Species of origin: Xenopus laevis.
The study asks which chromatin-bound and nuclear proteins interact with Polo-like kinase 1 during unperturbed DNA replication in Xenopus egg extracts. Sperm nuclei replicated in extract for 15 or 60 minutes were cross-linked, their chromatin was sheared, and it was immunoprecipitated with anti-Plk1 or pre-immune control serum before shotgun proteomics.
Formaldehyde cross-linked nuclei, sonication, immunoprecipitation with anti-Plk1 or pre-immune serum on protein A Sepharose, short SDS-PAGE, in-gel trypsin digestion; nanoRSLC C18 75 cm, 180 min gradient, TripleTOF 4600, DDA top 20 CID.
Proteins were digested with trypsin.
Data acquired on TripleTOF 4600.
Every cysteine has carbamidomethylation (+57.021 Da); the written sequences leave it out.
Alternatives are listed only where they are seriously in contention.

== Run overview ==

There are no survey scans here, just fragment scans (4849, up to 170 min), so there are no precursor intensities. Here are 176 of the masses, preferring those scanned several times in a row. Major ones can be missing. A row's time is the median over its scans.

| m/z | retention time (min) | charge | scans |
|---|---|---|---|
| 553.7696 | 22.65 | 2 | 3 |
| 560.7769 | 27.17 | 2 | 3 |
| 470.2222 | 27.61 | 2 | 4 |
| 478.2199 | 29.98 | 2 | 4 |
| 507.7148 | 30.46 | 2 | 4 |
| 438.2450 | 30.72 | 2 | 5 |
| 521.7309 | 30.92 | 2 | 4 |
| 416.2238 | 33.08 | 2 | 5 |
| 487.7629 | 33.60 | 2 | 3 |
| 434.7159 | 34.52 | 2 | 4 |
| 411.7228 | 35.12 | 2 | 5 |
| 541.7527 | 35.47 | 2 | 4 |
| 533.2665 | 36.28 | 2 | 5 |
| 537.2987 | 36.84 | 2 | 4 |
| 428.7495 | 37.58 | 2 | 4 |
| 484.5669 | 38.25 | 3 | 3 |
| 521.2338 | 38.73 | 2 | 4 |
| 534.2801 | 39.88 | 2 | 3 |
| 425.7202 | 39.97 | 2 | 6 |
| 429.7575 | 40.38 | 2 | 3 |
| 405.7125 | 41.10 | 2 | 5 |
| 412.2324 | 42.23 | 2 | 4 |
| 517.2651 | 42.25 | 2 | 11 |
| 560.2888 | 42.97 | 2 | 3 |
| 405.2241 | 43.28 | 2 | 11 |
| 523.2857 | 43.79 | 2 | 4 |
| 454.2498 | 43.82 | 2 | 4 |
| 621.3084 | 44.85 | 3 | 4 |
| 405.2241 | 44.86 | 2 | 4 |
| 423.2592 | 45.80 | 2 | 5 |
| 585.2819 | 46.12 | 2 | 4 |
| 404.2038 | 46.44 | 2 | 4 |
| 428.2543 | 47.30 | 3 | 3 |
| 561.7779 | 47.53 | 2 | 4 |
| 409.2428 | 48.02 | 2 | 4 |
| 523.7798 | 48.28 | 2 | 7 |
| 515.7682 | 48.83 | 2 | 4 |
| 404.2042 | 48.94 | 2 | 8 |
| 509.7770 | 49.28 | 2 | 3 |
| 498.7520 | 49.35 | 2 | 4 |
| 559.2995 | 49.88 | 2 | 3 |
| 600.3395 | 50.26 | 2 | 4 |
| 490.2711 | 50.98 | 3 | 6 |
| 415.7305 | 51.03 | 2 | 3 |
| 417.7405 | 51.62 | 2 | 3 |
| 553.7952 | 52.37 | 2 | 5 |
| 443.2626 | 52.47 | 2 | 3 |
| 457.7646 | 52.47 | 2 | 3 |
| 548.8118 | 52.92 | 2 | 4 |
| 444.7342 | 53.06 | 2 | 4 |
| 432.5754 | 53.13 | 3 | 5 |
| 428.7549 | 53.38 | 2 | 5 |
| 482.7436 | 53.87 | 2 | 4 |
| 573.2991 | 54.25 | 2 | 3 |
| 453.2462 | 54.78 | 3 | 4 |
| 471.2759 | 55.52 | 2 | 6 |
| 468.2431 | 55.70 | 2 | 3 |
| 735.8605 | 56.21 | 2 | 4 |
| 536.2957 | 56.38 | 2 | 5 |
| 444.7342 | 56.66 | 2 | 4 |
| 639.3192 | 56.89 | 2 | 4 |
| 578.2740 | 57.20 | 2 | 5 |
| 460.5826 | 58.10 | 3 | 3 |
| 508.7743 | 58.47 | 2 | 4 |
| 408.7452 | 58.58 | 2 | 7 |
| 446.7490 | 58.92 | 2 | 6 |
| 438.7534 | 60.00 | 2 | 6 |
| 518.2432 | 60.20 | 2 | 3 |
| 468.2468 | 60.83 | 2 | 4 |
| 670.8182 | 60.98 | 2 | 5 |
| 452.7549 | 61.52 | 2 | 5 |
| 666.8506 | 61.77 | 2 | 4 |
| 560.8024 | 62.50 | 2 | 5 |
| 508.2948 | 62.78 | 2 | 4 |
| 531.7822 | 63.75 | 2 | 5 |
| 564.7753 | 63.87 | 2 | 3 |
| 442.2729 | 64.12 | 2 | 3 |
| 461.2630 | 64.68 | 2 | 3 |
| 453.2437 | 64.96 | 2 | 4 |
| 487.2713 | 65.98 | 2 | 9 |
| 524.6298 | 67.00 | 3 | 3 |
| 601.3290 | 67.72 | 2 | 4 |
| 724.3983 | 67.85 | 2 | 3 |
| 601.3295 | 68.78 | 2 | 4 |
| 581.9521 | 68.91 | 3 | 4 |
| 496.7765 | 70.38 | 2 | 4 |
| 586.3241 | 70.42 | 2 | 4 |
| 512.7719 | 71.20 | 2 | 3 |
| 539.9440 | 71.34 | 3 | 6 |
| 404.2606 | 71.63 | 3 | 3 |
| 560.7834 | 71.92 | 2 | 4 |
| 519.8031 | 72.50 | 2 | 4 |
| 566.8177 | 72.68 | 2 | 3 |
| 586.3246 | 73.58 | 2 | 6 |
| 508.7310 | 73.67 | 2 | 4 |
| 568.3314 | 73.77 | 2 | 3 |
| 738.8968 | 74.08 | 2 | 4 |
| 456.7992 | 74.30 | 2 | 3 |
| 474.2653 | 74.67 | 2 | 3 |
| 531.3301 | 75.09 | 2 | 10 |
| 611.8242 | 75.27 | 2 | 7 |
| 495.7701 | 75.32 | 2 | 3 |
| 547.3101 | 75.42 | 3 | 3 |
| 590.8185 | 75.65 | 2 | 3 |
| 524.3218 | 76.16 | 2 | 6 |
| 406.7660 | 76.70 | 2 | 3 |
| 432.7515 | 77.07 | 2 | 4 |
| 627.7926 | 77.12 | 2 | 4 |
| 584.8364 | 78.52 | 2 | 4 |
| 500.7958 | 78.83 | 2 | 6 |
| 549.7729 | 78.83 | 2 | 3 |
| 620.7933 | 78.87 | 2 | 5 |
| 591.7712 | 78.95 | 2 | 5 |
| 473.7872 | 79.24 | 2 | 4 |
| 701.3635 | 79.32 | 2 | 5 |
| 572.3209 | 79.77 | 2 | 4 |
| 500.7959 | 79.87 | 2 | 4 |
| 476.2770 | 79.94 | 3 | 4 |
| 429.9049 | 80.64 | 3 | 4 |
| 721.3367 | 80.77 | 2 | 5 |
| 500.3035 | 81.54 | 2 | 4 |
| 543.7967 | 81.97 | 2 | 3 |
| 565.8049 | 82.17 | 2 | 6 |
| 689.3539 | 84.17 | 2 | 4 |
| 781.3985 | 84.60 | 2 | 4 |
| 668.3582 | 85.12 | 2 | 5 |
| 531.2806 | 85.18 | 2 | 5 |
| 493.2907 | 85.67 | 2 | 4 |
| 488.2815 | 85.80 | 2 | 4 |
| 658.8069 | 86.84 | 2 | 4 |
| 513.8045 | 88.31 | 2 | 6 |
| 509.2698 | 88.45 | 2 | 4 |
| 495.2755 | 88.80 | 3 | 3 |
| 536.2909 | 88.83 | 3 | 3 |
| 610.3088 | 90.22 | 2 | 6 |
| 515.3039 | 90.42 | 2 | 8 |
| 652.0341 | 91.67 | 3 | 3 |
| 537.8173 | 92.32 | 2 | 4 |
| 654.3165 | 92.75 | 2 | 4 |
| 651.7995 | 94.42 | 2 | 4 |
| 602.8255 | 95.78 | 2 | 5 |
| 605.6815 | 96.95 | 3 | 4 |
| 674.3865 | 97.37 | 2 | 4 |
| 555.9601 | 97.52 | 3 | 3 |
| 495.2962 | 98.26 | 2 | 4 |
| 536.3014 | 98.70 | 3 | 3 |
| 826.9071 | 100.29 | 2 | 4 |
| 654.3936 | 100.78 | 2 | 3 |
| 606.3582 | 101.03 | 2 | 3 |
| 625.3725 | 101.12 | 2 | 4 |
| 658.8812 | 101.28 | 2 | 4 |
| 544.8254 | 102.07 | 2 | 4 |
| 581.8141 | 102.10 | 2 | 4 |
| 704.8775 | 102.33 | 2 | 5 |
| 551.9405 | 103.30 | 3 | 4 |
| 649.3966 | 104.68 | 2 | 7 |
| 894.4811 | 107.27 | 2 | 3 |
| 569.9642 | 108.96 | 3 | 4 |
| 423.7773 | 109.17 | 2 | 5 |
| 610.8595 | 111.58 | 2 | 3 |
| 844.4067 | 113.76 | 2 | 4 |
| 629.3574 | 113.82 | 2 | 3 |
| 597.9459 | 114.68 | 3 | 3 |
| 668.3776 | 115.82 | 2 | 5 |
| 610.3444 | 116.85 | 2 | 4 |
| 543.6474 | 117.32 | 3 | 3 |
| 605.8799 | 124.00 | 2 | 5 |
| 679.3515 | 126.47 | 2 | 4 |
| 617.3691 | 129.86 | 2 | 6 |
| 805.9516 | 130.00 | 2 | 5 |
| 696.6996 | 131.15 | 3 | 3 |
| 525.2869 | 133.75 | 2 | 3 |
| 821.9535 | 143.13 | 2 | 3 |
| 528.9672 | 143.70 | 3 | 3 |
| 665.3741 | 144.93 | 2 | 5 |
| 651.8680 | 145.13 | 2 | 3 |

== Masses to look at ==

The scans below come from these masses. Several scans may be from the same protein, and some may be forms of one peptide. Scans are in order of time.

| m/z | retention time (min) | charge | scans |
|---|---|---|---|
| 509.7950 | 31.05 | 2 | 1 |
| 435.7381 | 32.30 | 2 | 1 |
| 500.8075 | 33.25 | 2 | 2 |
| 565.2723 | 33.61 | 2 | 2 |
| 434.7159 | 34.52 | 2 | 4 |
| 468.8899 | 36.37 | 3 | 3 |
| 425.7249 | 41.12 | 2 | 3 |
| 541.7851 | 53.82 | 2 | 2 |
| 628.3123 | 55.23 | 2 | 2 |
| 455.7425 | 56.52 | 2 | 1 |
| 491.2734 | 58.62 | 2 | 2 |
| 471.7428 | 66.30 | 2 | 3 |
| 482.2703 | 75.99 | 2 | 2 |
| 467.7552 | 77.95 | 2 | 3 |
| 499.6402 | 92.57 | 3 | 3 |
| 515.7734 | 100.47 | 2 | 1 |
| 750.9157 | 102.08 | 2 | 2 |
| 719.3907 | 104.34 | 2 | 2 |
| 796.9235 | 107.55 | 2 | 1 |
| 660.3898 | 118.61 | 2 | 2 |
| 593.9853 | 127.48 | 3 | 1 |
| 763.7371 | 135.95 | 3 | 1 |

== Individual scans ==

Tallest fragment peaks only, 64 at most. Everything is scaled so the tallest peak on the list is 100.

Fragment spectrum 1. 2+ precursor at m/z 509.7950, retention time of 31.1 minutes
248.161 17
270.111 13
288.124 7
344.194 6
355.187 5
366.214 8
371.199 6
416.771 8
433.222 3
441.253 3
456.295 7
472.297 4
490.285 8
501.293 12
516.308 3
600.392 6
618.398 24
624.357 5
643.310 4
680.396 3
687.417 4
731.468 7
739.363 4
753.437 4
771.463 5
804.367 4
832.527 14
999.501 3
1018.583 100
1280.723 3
Likeliest peptide: GETLKLETK - 0.99
Assigned peaks:
248.161 17 y2
270.111 13 b3-H2O
288.124 7 b3
344.194 6 ?
355.187 5 ?
366.214 8 ?
371.199 6 ?
416.771 8 ?
433.222 3 ?
441.253 3 ?
456.295 7 ?
472.297 4 ?
490.285 8 y4
501.293 12 ?
516.308 3 ?
600.392 6 ?
618.398 24 ?
624.357 5 ?
643.310 4 ?
680.396 3 ?
687.417 4 ?
731.468 7 y6
739.363 4 ?
753.437 4 ?
771.463 5 ?
804.367 4 ?
832.527 14 y7
999.501 3 ?
1018.583 100 parent
1280.723 3 ?

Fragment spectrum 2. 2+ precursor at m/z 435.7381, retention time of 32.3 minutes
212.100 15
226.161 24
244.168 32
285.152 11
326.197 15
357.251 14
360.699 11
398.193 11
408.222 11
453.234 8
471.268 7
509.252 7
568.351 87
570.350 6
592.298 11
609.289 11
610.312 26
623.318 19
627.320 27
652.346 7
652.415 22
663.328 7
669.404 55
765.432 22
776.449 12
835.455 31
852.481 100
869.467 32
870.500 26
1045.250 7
Likeliest peptide: SNTPNIPK - 0.95
Assigned peaks:
212.100 15 ?
226.161 24 ?
244.168 32 y2
285.152 11 ?
326.197 15 y6-H2O 2+
357.251 14 y3
360.699 11 ?
398.193 11 ?
408.222 11 ?
453.234 8 ?
471.268 7 ?
509.252 7 ?
568.351 87 y5
570.350 6 ?
592.298 11 ?
609.289 11 b6-H2O
610.312 26 ?
623.318 19 ?
627.320 27 b6
652.346 7 ?
652.415 22 ?
663.328 7 ?
669.404 55 y6
765.432 22 y7-H2O
776.449 12 ?
835.455 31 ?
852.481 100 ?
869.467 32 ?
870.500 26 ?
1045.250 7 ?

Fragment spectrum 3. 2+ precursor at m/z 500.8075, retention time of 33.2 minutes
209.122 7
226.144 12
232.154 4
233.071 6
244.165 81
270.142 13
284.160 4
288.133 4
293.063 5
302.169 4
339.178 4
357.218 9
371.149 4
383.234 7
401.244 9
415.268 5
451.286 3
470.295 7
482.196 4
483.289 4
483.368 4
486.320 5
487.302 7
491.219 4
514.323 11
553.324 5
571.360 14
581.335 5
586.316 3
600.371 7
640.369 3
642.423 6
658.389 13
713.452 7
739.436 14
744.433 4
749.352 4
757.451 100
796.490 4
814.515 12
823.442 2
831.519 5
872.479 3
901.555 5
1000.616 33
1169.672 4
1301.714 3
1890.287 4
Likeliest peptide: VSTLLKDPK - 0.99
Assigned peaks:
209.122 7 ?
226.144 12 ?
232.154 4 ?
233.071 6 ?
244.165 81 y2
270.142 13 b3-H2O
284.160 4 int STL-H2O
288.133 4 ?
293.063 5 ?
302.169 4 int STL
339.178 4 ?
357.218 9 ?
371.149 4 ?
383.234 7 b4-H2O
401.244 9 b4
415.268 5 ?
451.286 3 ?
470.295 7 int LLKD
482.196 4 ?
483.289 4 ?
483.368 4 ?
486.320 5 ?
487.302 7 ?
491.219 4 ?
514.323 11 b5
553.324 5 ?
571.360 14 ?
581.335 5 ?
586.316 3 ?
600.371 7 y5
640.369 3 ?
642.423 6 b6
658.389 13 ?
713.452 7 y6
739.436 14 b7-H2O
744.433 4 ?
749.352 4 ?
757.451 100 b7
796.490 4 y7-H2O
814.515 12 y7
823.442 2 ?
831.519 5 ?
872.479 3 ?
901.555 5 ?
1000.616 33 ?
1169.672 4 ?
1301.714 3 ?
1890.287 4 ?

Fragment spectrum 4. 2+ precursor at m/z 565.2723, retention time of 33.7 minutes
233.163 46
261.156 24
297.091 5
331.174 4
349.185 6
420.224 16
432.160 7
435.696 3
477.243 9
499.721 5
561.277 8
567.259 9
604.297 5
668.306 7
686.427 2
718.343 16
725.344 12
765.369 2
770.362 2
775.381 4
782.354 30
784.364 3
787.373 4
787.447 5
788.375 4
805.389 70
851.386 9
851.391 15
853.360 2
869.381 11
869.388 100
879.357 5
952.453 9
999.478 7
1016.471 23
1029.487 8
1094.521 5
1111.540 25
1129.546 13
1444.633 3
Likeliest peptide: LFSGGTM(+15.99)ASSR - 0.99
Assigned peaks:
233.163 46 a2
261.156 24 b2
297.091 5 ?
331.174 4 y3-H2O
349.185 6 y3
420.224 16 y4
432.160 7 ?
435.696 3 ?
477.243 9 ?
499.721 5 y10-H2O 2+
561.277 8 ?
567.259 9 y5
604.297 5 ?
668.306 7 y6
686.427 2 ?
718.343 16 ?
725.344 12 ?
765.369 2 ?
770.362 2 ?
775.381 4 ?
782.354 30 y8
784.364 3 ?
787.373 4 ?
787.447 5 ?
788.375 4 ?
805.389 70 y9-CH4SO
851.386 9 y9-H2O
851.391 15 ?
853.360 2 ?
869.381 11 y9
869.388 100 ?
879.357 5 ?
952.453 9 y10-CH4SO
999.478 7 ?
1016.471 23 y10
1029.487 8 ?
1094.521 5 ?
1111.540 25 ?
1129.546 13 ?
1444.633 3 ?

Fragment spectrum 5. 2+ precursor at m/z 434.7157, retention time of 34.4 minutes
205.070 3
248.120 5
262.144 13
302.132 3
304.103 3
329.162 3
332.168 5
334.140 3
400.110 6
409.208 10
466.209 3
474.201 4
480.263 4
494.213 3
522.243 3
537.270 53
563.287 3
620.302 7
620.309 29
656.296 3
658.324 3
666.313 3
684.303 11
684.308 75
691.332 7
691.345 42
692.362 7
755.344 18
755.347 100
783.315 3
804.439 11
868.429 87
Likeliest peptide: IAM(+15.99)GAFDK - 0.99
Assigned peaks:
205.070 3 ?
248.120 5 ?
262.144 13 y2
302.132 3 ?
304.103 3 ?
329.162 3 ?
332.168 5 b3
334.140 3 y6-NH3 2+
400.110 6 ?
409.208 10 y3
466.209 3 ?
474.201 4 ?
480.263 4 ?
494.213 3 ?
522.243 3 ?
537.270 53 y5
563.287 3 ?
620.302 7 ?
620.309 29 y6-CH4SO
656.296 3 ?
658.324 3 b7-CH4SO
666.313 3 ?
684.303 11 y6
684.308 75 ?
691.332 7 ?
691.345 42 y7-CH4SO
692.362 7 ?
755.344 18 y7
755.347 100 ?
783.315 3 ?
804.439 11 ?
868.429 87 parent

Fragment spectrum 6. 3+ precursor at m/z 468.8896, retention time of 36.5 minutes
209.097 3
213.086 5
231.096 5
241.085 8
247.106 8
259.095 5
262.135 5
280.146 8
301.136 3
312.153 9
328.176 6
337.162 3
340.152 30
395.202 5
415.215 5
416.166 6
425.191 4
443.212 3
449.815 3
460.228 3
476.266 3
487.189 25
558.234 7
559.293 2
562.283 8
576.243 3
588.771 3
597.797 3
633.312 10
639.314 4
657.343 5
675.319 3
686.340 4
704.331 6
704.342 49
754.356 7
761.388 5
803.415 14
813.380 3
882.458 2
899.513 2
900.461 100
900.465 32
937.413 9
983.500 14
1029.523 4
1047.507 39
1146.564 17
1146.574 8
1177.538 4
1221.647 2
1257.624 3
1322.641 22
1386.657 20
Likeliest peptide: EEVM(+15.99)PVAAHYDK - 0.99
Assigned peaks:
209.097 3 ?
213.086 5 ?
231.096 5 a2
241.085 8 b2-H2O
247.106 8 ?
259.095 5 b2
262.135 5 y2
280.146 8 ?
301.136 3 ?
312.153 9 ?
328.176 6 ?
337.162 3 ?
340.152 30 b3-H2O
395.202 5 ?
415.215 5 ?
416.166 6 ?
425.191 4 ?
443.212 3 ?
449.815 3 ?
460.228 3 ?
476.266 3 int PVAAH
487.189 25 b4-H2O
558.234 7 ?
559.293 2 ?
562.283 8 ?
576.243 3 ?
588.771 3 ?
597.797 3 ?
633.312 10 ?
639.314 4 ?
657.343 5 ?
675.319 3 ?
686.340 4 ?
704.331 6 y6
704.342 49 ?
754.356 7 b7-H2O
761.388 5 ?
803.415 14 y7
813.380 3 ?
882.458 2 y8-H2O
899.513 2 ?
900.461 100 y8
900.465 32 ?
937.413 9 ?
983.500 14 y9-CH4SO
1029.523 4 ?
1047.507 39 y9
1146.564 17 y10
1146.574 8 ?
1177.538 4 ?
1221.647 2 ?
1257.624 3 ?
1322.641 22 ?
1386.657 20 ?

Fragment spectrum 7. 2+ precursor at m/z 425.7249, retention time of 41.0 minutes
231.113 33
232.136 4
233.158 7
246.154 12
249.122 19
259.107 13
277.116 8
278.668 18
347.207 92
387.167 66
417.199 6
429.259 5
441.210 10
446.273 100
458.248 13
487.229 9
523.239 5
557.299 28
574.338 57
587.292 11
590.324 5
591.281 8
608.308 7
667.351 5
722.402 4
Likeliest peptide: EFQVTAR - 0.99
Assigned peaks:
231.113 33 ?
232.136 4 ?
233.158 7 ?
246.154 12 y2
249.122 19 a2
259.107 13 b2-H2O
277.116 8 b2
278.668 18 y5-H2O 2+
347.207 92 y3
387.167 66 b3-H2O
417.199 6 ?
429.259 5 ?
441.210 10 ?
446.273 100 y4
458.248 13 ?
487.229 9 ?
523.239 5 ?
557.299 28 y5-NH3
574.338 57 y5
587.292 11 b5-H2O
590.324 5 ?
591.281 8 ?
608.308 7 ?
667.351 5 ?
722.402 4 ?

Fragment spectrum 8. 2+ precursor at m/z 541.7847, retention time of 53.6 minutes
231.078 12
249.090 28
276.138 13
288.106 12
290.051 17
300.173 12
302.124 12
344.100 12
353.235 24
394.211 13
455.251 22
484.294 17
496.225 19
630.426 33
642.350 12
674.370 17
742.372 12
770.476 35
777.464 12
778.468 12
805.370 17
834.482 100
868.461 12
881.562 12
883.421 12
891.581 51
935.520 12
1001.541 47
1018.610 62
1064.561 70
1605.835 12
Likeliest peptide: M(+15.99)TGM(+15.99)AISVIK - 0.90
Assigned peaks:
231.078 12 b2-H2O
249.090 28 b2
276.138 13 ?
288.106 12 b3-H2O
290.051 17 ?
300.173 12 ?
302.124 12 ?
344.100 12 ?
353.235 24 ?
394.211 13 ?
455.251 22 ?
484.294 17 ?
496.225 19 ?
630.426 33 y6
642.350 12 ?
674.370 17 ?
742.372 12 ?
770.476 35 ?
777.464 12 y7
778.468 12 y7 isotope
805.370 17 b8-H2O
834.482 100 y8
868.461 12 ?
881.562 12 ?
883.421 12 ?
891.581 51 ?
935.520 12 y9
1001.541 47 ?
1018.610 62 ?
1064.561 70 ?
1605.835 12 ?

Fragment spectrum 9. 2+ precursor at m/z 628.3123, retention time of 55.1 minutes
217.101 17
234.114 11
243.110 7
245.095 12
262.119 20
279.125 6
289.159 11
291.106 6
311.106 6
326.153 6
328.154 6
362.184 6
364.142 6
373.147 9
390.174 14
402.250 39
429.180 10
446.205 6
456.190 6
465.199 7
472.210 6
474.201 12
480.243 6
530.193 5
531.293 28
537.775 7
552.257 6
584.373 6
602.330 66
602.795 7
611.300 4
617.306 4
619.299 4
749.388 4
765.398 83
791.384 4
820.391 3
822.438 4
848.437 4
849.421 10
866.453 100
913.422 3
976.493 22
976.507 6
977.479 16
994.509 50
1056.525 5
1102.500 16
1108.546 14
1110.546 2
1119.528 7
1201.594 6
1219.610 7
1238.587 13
Likeliest peptide: FNQTYAEINR - 0.99
Assigned peaks:
217.101 17 ?
234.114 11 ?
243.110 7 int NQ
245.095 12 b2-NH3
262.119 20 b2
279.125 6 ?
289.159 11 y2
291.106 6 ?
311.106 6 ?
326.153 6 ?
328.154 6 ?
362.184 6 a3
364.142 6 ?
373.147 9 b3-NH3
390.174 14 b3
402.250 39 y3
429.180 10 ?
446.205 6 ?
456.190 6 ?
465.199 7 int TYAE
472.210 6 ?
474.201 12 b4-NH3
480.243 6 ?
530.193 5 ?
531.293 28 y4
537.775 7 ?
552.257 6 ?
584.373 6 ?
602.330 66 y5
602.795 7 ?
611.300 4 ?
617.306 4 ?
619.299 4 parent-H2O 2+
749.388 4 ?
765.398 83 y6
791.384 4 ?
820.391 3 ?
822.438 4 ?
848.437 4 y7-H2O
849.421 10 y7-NH3
866.453 100 y7
913.422 3 ?
976.493 22 y8-H2O
976.507 6 ?
977.479 16 y8-NH3
994.509 50 y8
1056.525 5 ?
1102.500 16 ?
1108.546 14 y9
1110.546 2 ?
1119.528 7 ?
1201.594 6 ?
1219.610 7 ?
1238.587 13 ?

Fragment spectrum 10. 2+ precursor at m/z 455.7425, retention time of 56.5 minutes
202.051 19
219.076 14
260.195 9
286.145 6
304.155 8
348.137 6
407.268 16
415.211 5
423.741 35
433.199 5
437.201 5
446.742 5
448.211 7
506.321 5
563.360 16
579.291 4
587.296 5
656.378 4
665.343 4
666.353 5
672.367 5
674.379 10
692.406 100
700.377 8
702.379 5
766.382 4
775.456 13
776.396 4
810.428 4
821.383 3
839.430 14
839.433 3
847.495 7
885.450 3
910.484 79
Likeliest peptide: AM(+15.99)EGVFLK - 0.99
Assigned peaks:
202.051 19 ?
219.076 14 b2
260.195 9 y2
286.145 6 ?
304.155 8 ?
348.137 6 ?
407.268 16 y3
415.211 5 ?
423.741 35 parent-CH4SO 2+
433.199 5 ?
437.201 5 ?
446.742 5 parent-H2O 2+
448.211 7 ?
506.321 5 ?
563.360 16 y5
579.291 4 ?
587.296 5 ?
656.378 4 ?
665.343 4 ?
666.353 5 ?
672.367 5 ?
674.379 10 y6-H2O
692.406 100 y6
700.377 8 ?
702.379 5 ?
766.382 4 ?
775.456 13 ?
776.396 4 ?
810.428 4 ?
821.383 3 ?
839.430 14 ?
839.433 3 y7
847.495 7 ?
885.450 3 ?
910.484 79 ?

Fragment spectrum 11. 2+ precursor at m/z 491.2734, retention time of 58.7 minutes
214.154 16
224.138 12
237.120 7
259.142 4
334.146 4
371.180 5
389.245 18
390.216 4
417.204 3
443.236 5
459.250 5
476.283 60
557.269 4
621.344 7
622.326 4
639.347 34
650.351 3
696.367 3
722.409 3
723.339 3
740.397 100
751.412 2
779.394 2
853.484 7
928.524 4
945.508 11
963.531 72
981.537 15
Likeliest peptide: QITYSLTR - 0.99
Assigned peaks:
214.154 16 a2
224.138 12 b2-H2O
237.120 7 ?
259.142 4 y2-NH3
334.146 4 ?
371.180 5 ?
389.245 18 y3
390.216 4 ?
417.204 3 ?
443.236 5 ?
459.250 5 y4-NH3
476.283 60 y4
557.269 4 ?
621.344 7 y5-H2O
622.326 4 y5-NH3
639.347 34 y5
650.351 3 ?
696.367 3 ?
722.409 3 ?
723.339 3 ?
740.397 100 y6
751.412 2 ?
779.394 2 ?
853.484 7 y7
928.524 4 ?
945.508 11 ?
963.531 72 ?
981.537 15 parent

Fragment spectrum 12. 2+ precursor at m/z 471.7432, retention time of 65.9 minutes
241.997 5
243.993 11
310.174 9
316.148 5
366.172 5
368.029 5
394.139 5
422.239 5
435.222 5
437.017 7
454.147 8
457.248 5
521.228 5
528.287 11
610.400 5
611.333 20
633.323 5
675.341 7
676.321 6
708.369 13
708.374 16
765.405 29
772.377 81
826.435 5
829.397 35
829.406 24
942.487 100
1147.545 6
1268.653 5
Likeliest peptide: LGPM(+15.99)AFYK - 0.99
Assigned peaks:
241.997 5 ?
243.993 11 ?
310.174 9 ?
316.148 5 ?
366.172 5 ?
368.029 5 ?
394.139 5 ?
422.239 5 ?
435.222 5 ?
437.017 7 ?
454.147 8 ?
457.248 5 y3
521.228 5 ?
528.287 11 y4
610.400 5 ?
611.333 20 ?
633.323 5 ?
675.341 7 ?
676.321 6 ?
708.369 13 ?
708.374 16 y6-CH4SO
765.405 29 ?
772.377 81 y6
826.435 5 ?
829.397 35 y7
829.406 24 ?
942.487 100 parent
1147.545 6 ?
1268.653 5 ?

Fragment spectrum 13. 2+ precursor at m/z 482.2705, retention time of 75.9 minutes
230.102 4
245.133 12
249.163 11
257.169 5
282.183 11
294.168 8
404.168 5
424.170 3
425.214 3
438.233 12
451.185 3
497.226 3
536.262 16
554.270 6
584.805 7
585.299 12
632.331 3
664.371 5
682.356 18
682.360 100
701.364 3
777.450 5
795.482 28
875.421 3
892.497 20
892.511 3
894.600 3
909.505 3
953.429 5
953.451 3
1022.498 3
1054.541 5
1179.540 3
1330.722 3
Likeliest peptide: APLPFYQK - 0.95
Assigned peaks:
230.102 4 ?
245.133 12 ?
249.163 11 ?
257.169 5 ?
282.183 11 b3
294.168 8 ?
404.168 5 ?
424.170 3 ?
425.214 3 ?
438.233 12 y3
451.185 3 ?
497.226 3 ?
536.262 16 ?
554.270 6 ?
584.805 7 ?
585.299 12 y4
632.331 3 ?
664.371 5 ?
682.356 18 y5
682.360 100 ?
701.364 3 ?
777.450 5 ?
795.482 28 ?
875.421 3 ?
892.497 20 y7
892.511 3 ?
894.600 3 ?
909.505 3 ?
953.429 5 ?
953.451 3 ?
1022.498 3 ?
1054.541 5 ?
1179.540 3 ?
1330.722 3 ?

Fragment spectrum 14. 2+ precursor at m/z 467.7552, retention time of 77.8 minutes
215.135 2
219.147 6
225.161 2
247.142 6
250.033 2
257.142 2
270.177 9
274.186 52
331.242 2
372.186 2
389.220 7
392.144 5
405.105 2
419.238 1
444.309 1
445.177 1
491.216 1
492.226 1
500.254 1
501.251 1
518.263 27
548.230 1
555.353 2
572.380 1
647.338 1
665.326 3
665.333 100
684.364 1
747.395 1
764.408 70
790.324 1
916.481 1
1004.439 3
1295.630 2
Likeliest peptide: GIVFEDVR - 0.99
Assigned peaks:
215.135 2 ?
219.147 6 ?
225.161 2 ?
247.142 6 ?
250.033 2 ?
257.142 2 ?
270.177 9 b3
274.186 52 y2
331.242 2 ?
372.186 2 y3-NH3
389.220 7 y3
392.144 5 ?
405.105 2 ?
419.238 1 ?
444.309 1 ?
445.177 1 ?
491.216 1 int VFED
492.226 1 ?
500.254 1 y4-H2O
501.251 1 ?
518.263 27 y4
548.230 1 ?
555.353 2 ?
572.380 1 ?
647.338 1 ?
665.326 3 y5
665.333 100 ?
684.364 1 ?
747.395 1 ?
764.408 70 y6
790.324 1 ?
916.481 1 ?
1004.439 3 ?
1295.630 2 ?

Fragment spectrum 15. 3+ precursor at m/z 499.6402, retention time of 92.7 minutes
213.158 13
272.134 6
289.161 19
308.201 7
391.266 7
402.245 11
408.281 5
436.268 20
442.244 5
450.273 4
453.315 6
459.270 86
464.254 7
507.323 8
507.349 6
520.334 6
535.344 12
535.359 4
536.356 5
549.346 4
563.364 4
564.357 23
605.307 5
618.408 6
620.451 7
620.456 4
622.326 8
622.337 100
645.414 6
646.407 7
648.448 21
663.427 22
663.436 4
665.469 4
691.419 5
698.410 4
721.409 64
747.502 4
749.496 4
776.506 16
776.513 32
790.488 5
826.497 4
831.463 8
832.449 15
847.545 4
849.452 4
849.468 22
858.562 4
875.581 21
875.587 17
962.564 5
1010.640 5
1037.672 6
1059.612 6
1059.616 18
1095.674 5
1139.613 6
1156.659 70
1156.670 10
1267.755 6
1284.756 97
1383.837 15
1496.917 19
Likeliest peptide: LVKPPIQVYGLGGR - 0.99
Assigned peaks:
213.158 13 b2
272.134 6 y3-NH3
289.161 19 y3
308.201 7 int PPI
391.266 7 ?
402.245 11 y4
408.281 5 ?
436.268 20 ?
442.244 5 y5-NH3
450.273 4 ?
453.315 6 ?
459.270 86 y5
464.254 7 ?
507.323 8 ?
507.349 6 ?
520.334 6 ?
535.344 12 ?
535.359 4 b5
536.356 5 ?
549.346 4 ?
563.364 4 ?
564.357 23 ?
605.307 5 y6-NH3
618.408 6 ?
620.451 7 a6
620.456 4 ?
622.326 8 y6
622.337 100 ?
645.414 6 ?
646.407 7 ?
648.448 21 b6
663.427 22 ?
663.436 4 ?
665.469 4 ?
691.419 5 ?
698.410 4 ?
721.409 64 y7
747.502 4 ?
749.496 4 ?
776.506 16 b7
776.513 32 ?
790.488 5 ?
826.497 4 ?
831.463 8 ?
832.449 15 y8-NH3
847.545 4 ?
849.452 4 y8
849.468 22 ?
858.562 4 b8-NH3
875.581 21 b8
875.587 17 ?
962.564 5 y9
1010.640 5 ?
1037.672 6 ?
1059.612 6 y10
1059.616 18 ?
1095.674 5 b10
1139.613 6 y11-NH3
1156.659 70 y11
1156.670 10 ?
1267.755 6 ?
1284.756 97 y12
1383.837 15 y13
1496.917 19 ?

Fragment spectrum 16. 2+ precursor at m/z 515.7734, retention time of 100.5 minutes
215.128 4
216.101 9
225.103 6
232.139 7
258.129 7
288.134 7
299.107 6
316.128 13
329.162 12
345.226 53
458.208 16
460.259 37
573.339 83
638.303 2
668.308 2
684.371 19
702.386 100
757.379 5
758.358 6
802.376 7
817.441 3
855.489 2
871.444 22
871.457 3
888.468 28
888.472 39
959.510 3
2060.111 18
Likeliest peptide: AAWEIDLGR - 0.99
Assigned peaks:
215.128 4 ?
216.101 9 ?
225.103 6 ?
232.139 7 y2
258.129 7 int AW
288.134 7 ?
299.107 6 ?
316.128 13 ?
329.162 12 b3
345.226 53 y3
458.208 16 b4
460.259 37 y4
573.339 83 y5
638.303 2 ?
668.308 2 b6-H2O
684.371 19 y6-H2O
702.386 100 y6
757.379 5 ?
758.358 6 ?
802.376 7 ?
817.441 3 ?
855.489 2 ?
871.444 22 y7-NH3
871.457 3 ?
888.468 28 y7
888.472 39 ?
959.510 3 y8
2060.111 18 ?

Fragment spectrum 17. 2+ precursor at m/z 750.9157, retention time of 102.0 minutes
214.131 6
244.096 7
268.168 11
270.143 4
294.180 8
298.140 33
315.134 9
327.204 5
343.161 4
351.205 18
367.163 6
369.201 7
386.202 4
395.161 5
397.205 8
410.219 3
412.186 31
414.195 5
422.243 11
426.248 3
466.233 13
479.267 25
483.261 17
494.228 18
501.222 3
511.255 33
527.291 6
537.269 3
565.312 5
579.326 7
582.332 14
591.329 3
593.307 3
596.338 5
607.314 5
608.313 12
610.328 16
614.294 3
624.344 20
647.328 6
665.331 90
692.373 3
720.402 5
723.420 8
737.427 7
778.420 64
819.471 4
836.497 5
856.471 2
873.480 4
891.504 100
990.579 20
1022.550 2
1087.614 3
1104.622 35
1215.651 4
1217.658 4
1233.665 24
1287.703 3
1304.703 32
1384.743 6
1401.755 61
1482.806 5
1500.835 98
Likeliest peptide: VPAENVLIGEGAGFK - 0.99
Assigned peaks:
214.131 6 ?
244.096 7 int EN
268.168 11 b3
270.143 4 ?
294.180 8 y2
298.140 33 ?
315.134 9 int AEN
327.204 5 int NVL
343.161 4 ?
351.205 18 y3
367.163 6 ?
369.201 7 ?
386.202 4 ?
395.161 5 ?
397.205 8 ?
410.219 3 ?
412.186 31 int PAEN
414.195 5 ?
422.243 11 y4
426.248 3 ?
466.233 13 ?
479.267 25 y5
483.261 17 a5
494.228 18 b5-NH3
501.222 3 ?
511.255 33 b5
527.291 6 ?
537.269 3 ?
565.312 5 ?
579.326 7 ?
582.332 14 a6
591.329 3 ?
593.307 3 b6-NH3
596.338 5 ?
607.314 5 ?
608.313 12 y6
610.328 16 b6
614.294 3 ?
624.344 20 int PAENVL
647.328 6 y7-H2O
665.331 90 y7
692.373 3 y14-H2O 2+
720.402 5 ?
723.420 8 b7
737.427 7 ?
778.420 64 y8
819.471 4 b8-NH3
836.497 5 b8
856.471 2 ?
873.480 4 y9-H2O
891.504 100 y9
990.579 20 y10
1022.550 2 b10
1087.614 3 ?
1104.622 35 y11
1215.651 4 y12-H2O
1217.658 4 ?
1233.665 24 y12
1287.703 3 ?
1304.703 32 y13
1384.743 6 y14-NH3
1401.755 61 y14
1482.806 5 ?
1500.835 98 ?

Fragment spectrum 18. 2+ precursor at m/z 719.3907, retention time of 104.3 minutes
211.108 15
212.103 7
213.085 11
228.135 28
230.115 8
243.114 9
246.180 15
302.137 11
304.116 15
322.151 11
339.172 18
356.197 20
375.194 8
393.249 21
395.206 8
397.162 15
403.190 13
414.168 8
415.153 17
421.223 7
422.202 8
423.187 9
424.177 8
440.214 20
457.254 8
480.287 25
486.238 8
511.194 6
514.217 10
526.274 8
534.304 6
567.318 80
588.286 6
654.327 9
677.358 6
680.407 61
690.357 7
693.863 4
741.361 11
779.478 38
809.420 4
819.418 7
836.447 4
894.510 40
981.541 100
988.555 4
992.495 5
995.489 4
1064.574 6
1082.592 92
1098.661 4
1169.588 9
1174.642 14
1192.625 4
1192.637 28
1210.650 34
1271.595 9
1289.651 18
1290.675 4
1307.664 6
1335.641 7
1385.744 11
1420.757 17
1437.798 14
Likeliest peptide: LNQTSDVISSFVK - 0.99
Assigned peaks:
211.108 15 b2-NH3
212.103 7 ?
213.085 11 ?
228.135 28 b2
230.115 8 int QT
243.114 9 int NQ
246.180 15 y2
302.137 11 int SDV
304.116 15 int TSD
322.151 11 ?
339.172 18 b3-NH3
356.197 20 b3
375.194 8 ?
393.249 21 y3
395.206 8 ?
397.162 15 ?
403.190 13 int TSDV
414.168 8 ?
415.153 17 ?
421.223 7 ?
422.202 8 ?
423.187 9 ?
424.177 8 ?
440.214 20 b4-NH3
457.254 8 b4
480.287 25 y4
486.238 8 ?
511.194 6 ?
514.217 10 ?
526.274 8 b5-H2O
534.304 6 ?
567.318 80 y5
588.286 6 ?
654.327 9 y12-NH3 2+
677.358 6 ?
680.407 61 y6
690.357 7 ?
693.863 4 ?
741.361 11 b7-NH3
779.478 38 y7
809.420 4 ?
819.418 7 ?
836.447 4 ?
894.510 40 y8
981.541 100 y9
988.555 4 ?
992.495 5 ?
995.489 4 ?
1064.574 6 y10-H2O
1082.592 92 y10
1098.661 4 ?
1169.588 9 ?
1174.642 14 ?
1192.625 4 y11-H2O
1192.637 28 ?
1210.650 34 y11
1271.595 9 ?
1289.651 18 ?
1290.675 4 ?
1307.664 6 y12-NH3
1335.641 7 ?
1385.744 11 ?
1420.757 17 ?
1437.798 14 ?

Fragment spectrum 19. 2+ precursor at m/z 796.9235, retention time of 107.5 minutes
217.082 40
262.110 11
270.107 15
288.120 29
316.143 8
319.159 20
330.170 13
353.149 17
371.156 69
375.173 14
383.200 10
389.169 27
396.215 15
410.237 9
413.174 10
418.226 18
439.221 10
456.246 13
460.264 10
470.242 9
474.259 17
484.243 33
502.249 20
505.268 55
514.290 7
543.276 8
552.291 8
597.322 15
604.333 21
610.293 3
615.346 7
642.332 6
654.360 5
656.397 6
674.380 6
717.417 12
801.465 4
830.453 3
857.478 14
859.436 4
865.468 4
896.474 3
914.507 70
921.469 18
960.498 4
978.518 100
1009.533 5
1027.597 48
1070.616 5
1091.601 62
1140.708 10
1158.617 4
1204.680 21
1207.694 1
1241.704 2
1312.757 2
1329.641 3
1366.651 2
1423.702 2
Likeliest peptide: TDATILGGM(+15.99)IVSVGDK - 0.99
Assigned peaks:
217.082 40 b2
262.110 11 ?
270.107 15 b3-H2O
288.120 29 b3
316.143 8 ?
319.159 20 y3
330.170 13 ?
353.149 17 ?
371.156 69 b4-H2O
375.173 14 int LGGM(+15.99)
383.200 10 ?
389.169 27 b4
396.215 15 ?
410.237 9 ?
413.174 10 ?
418.226 18 y4
439.221 10 ?
456.246 13 ?
460.264 10 ?
470.242 9 ?
474.259 17 a5
484.243 33 b5-H2O
502.249 20 b5
505.268 55 y5
514.290 7 ?
543.276 8 ?
552.291 8 ?
597.322 15 b6-H2O
604.333 21 y6
610.293 3 ?
615.346 7 b6
642.332 6 ?
654.360 5 ?
656.397 6 ?
674.380 6 ?
717.417 12 y7
801.465 4 ?
830.453 3 ?
857.478 14 y9-CH4SO
859.436 4 ?
865.468 4 ?
896.474 3 ?
914.507 70 ?
921.469 18 y9
960.498 4 y10-H2O
978.518 100 ?
1009.533 5 ?
1027.597 48 ?
1070.616 5 ?
1091.601 62 ?
1140.708 10 ?
1158.617 4 ?
1204.680 21 y12
1207.694 1 ?
1241.704 2 ?
1312.757 2 y14-CH4SO
1329.641 3 ?
1366.651 2 ?
1423.702 2 ?

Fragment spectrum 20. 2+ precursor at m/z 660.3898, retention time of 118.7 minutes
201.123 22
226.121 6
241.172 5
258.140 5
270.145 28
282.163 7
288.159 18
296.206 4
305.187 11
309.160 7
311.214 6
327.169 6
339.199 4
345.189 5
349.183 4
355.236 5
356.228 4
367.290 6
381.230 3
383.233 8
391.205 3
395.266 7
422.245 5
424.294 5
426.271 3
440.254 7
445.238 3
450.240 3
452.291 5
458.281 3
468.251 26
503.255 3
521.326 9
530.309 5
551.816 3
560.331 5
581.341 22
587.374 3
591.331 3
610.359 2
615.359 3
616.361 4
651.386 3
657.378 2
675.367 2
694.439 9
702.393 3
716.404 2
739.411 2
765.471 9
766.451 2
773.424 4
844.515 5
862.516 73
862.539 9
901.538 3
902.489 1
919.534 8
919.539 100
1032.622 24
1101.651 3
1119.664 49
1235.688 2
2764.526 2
Likeliest peptide: SLSLGPALIYSAK - 0.99
Assigned peaks:
201.123 22 b2
226.121 6 int GPA
241.172 5 ?
258.140 5 ?
270.145 28 b3-H2O
282.163 7 ?
288.159 18 b3
296.206 4 ?
305.187 11 y3
309.160 7 ?
311.214 6 ?
327.169 6 ?
339.199 4 y6-NH3 2+
345.189 5 ?
349.183 4 ?
355.236 5 ?
356.228 4 ?
367.290 6 ?
381.230 3 ?
383.233 8 y7 2+
391.205 3 ?
395.266 7 ?
422.245 5 ?
424.294 5 ?
426.271 3 ?
440.254 7 b5-H2O
445.238 3 ?
450.240 3 y4-H2O
452.291 5 ?
458.281 3 ?
468.251 26 y4
503.255 3 ?
521.326 9 ?
530.309 5 ?
551.816 3 y11-NH3 2+
560.331 5 y11 2+
581.341 22 y5
587.374 3 ?
591.331 3 ?
610.359 2 ?
615.359 3 ?
616.361 4 ?
651.386 3 parent-H2O 2+
657.378 2 ?
675.367 2 ?
694.439 9 ?
702.393 3 ?
716.404 2 ?
739.411 2 ?
765.471 9 y7
766.451 2 ?
773.424 4 ?
844.515 5 y8-H2O
862.516 73 y8
862.539 9 ?
901.538 3 y9-H2O
902.489 1 ?
919.534 8 y9
919.539 100 ?
1032.622 24 y10
1101.651 3 y11-H2O
1119.664 49 y11
1235.688 2 ?
2764.526 2 ?

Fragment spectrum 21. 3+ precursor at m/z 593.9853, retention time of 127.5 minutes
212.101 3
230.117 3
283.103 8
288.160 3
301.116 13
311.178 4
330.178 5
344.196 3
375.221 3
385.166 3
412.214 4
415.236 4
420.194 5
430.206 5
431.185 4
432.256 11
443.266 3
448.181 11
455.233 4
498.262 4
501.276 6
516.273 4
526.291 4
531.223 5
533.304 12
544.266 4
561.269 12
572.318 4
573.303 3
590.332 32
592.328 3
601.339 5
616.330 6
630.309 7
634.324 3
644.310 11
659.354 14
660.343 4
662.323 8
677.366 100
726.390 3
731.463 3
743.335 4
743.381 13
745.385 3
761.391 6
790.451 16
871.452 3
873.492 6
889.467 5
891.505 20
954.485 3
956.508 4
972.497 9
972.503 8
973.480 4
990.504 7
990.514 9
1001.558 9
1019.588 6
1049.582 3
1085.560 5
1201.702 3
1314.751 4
Likeliest peptide: NGQFITVQTISGTGSLR at M+1 - 0.90
Assigned peaks:
212.101 3 ?
230.117 3 int QT
283.103 8 b3-NH3
288.160 3 ?
301.116 13 ?
311.178 4 ?
330.178 5 y7-H2O 2+
344.196 3 ?
375.221 3 ?
385.166 3 ?
412.214 4 ?
415.236 4 y4-NH3
420.194 5 ?
430.206 5 ?
431.185 4 ?
432.256 11 y4
443.266 3 ?
448.181 11 ?
455.233 4 ?
498.262 4 ?
501.276 6 y10-H2O 2+
516.273 4 y5-NH3
526.291 4 ?
531.223 5 ?
533.304 12 y5
544.266 4 ?
561.269 12 ?
572.318 4 y6-H2O
573.303 3 y6-NH3
590.332 32 y6
592.328 3 ?
601.339 5 y12-H2O 2+
616.330 6 ?
630.309 7 ?
634.324 3 ?
644.310 11 b6-NH3
659.354 14 y7-H2O
660.343 4 y7-NH3
662.323 8 ?
677.366 100 y7
726.390 3 ?
731.463 3 ?
743.335 4 ?
743.381 13 b7-NH3
745.385 3 ?
761.391 6 ?
790.451 16 y8
871.452 3 b8-NH3
873.492 6 y9-H2O
889.467 5 ?
891.505 20 y9
954.485 3 ?
956.508 4 ?
972.497 9 b9-NH3
972.503 8 ?
973.480 4 ?
990.504 7 ?
990.514 9 ?
1001.558 9 y10-H2O
1019.588 6 ?
1049.582 3 ?
1085.560 5 b10-NH3
1201.702 3 ?
1314.751 4 y13-H2O

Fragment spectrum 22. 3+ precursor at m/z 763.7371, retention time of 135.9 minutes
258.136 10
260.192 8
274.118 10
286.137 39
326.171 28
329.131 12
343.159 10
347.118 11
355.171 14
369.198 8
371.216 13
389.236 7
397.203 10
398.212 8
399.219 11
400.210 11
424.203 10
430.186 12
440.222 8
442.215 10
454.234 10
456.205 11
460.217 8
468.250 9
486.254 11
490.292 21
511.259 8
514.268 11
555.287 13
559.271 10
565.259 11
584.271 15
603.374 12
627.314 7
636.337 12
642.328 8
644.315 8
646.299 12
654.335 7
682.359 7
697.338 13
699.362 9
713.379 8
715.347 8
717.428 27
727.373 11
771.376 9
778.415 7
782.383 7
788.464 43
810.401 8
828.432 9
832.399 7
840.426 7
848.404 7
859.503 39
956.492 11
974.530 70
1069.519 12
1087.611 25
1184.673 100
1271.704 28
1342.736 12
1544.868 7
Likeliest peptide: GEVLCSVTTASPLDAANLTELK - 0.99
Assigned peaks:
258.136 10 ?
260.192 8 ?
274.118 10 ?
286.137 39 b3
326.171 28 ?
329.131 12 ?
343.159 10 ?
347.118 11 ?
355.171 14 ?
369.198 8 ?
371.216 13 ?
389.236 7 y3
397.203 10 ?
398.212 8 ?
399.219 11 b4
400.210 11 ?
424.203 10 ?
430.186 12 ?
440.222 8 ?
442.215 10 ?
454.234 10 ?
456.205 11 ?
460.217 8 ?
468.250 9 int PLDAA
486.254 11 ?
490.292 21 y4
511.259 8 ?
514.268 11 ?
555.287 13 ?
559.271 10 b5
565.259 11 ?
584.271 15 ?
603.374 12 y5
627.314 7 ?
636.337 12 y12 2+
642.328 8 ?
644.315 8 ?
646.299 12 b6
654.335 7 ?
682.359 7 ?
697.338 13 ?
699.362 9 ?
713.379 8 y14-H2O 2+
715.347 8 ?
717.428 27 y6
727.373 11 ?
771.376 9 ?
778.415 7 ?
782.383 7 ?
788.464 43 y7
810.401 8 ?
828.432 9 ?
832.399 7 ?
840.426 7 ?
848.404 7 ?
859.503 39 y8
956.492 11 y9-H2O
974.530 70 y9
1069.519 12 ?
1087.611 25 y10
1184.673 100 y11
1271.704 28 y12
1342.736 12 y13
1544.868 7 ?

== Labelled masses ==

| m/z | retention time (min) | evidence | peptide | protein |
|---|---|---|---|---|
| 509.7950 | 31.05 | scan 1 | GETLKLETK | ATP synthase peripheral stalk subunit OSCP, mitochondrial (Q66KR0) |
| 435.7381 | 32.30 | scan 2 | SNTPNIPK | ostc-a |
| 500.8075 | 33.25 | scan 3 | VSTLLKDPK | ATP synthase peripheral stalk subunit OSCP, mitochondrial (Q66KR0) |
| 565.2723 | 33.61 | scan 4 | LFSGGTM(+15.99)ASSR | Mitochondrial dicarboxylate carrier (A0A974H351) |
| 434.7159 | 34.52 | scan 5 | IAM(+15.99)GAFDK | acadm.L |
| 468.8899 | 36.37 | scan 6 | EEVM(+15.99)PVAAHYDK | acadm.L |
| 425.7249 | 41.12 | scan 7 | EFQVTAR | acadm.L |
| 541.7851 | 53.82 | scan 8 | M(+15.99)TGM(+15.99)AISVIK | Mitochondrial dicarboxylate carrier (A0A974H351) |
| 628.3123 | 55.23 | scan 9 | FNQTYAEINR | Cytochrome c oxidase subunit 4 (A0A974H0J7) |
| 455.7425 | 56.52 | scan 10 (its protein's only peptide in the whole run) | AM(+15.99)EGVFLK | sdf2l1.L (rests on one peptide) |
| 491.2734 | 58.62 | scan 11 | QITYSLTR | Mitochondrial dicarboxylate carrier (A0A974H351) |
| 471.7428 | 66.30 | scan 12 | LGPM(+15.99)AFYK | Mitochondrial dicarboxylate carrier (A0A974H351) |
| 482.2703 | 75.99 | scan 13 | APLPFYQK | Mitochondrial dicarboxylate carrier (A0A974H351) |
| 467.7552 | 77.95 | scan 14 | GIVFEDVR | acadm.L |
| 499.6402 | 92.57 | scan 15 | LVKPPIQVYGLGGR | ATP synthase peripheral stalk subunit OSCP, mitochondrial (Q66KR0) |
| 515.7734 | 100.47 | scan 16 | AAWEIDLGR | acadm.L |
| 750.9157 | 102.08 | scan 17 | VPAENVLIGEGAGFK | acadm.L |
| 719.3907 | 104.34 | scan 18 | LNQTSDVISSFVK | ATP synthase peripheral stalk subunit OSCP, mitochondrial (Q66KR0) |
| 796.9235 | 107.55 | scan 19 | TDATILGGM(+15.99)IVSVGDK | ATP synthase peripheral stalk subunit OSCP, mitochondrial (Q66KR0) |
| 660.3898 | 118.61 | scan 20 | SLSLGPALIYSAK | sdhc.S |
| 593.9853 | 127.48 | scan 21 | NGQFITVQTISGTGSLR at M+1 | got2.L |
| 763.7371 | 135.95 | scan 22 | GEVLCSVTTASPLDAANLTELK | ATP synthase peripheral stalk subunit OSCP, mitochondrial (Q66KR0) |

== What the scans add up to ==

- Scans 1, 3, 15, 18, 19 and 22: 6 peptides of ATP synthase peripheral stalk subunit OSCP, mitochondrial (LOC446923, Q66KR0). These scans cover residues 37-50, 75-83, 128-140, 147-168 and 178-202 of its 223 residues.
- Scans 4, 8, 11, 12 and 13: 5 peptides of Mitochondrial dicarboxylate carrier (XELAEV_18043757mg, A0A974H351). These scans cover residues 47-56, 74-81, 98-105, 163-173 and 250-257 of its 290 residues.
- Scans 5, 6, 7, 14, 16 and 17: 6 peptides of Medium-chain specific acyl-CoA dehydrogenase, mitochondrial (acadm.L, Q6DEB8). These scans cover residues 49-55, 60-71, 251-281 and 342-350 of its 423 residues.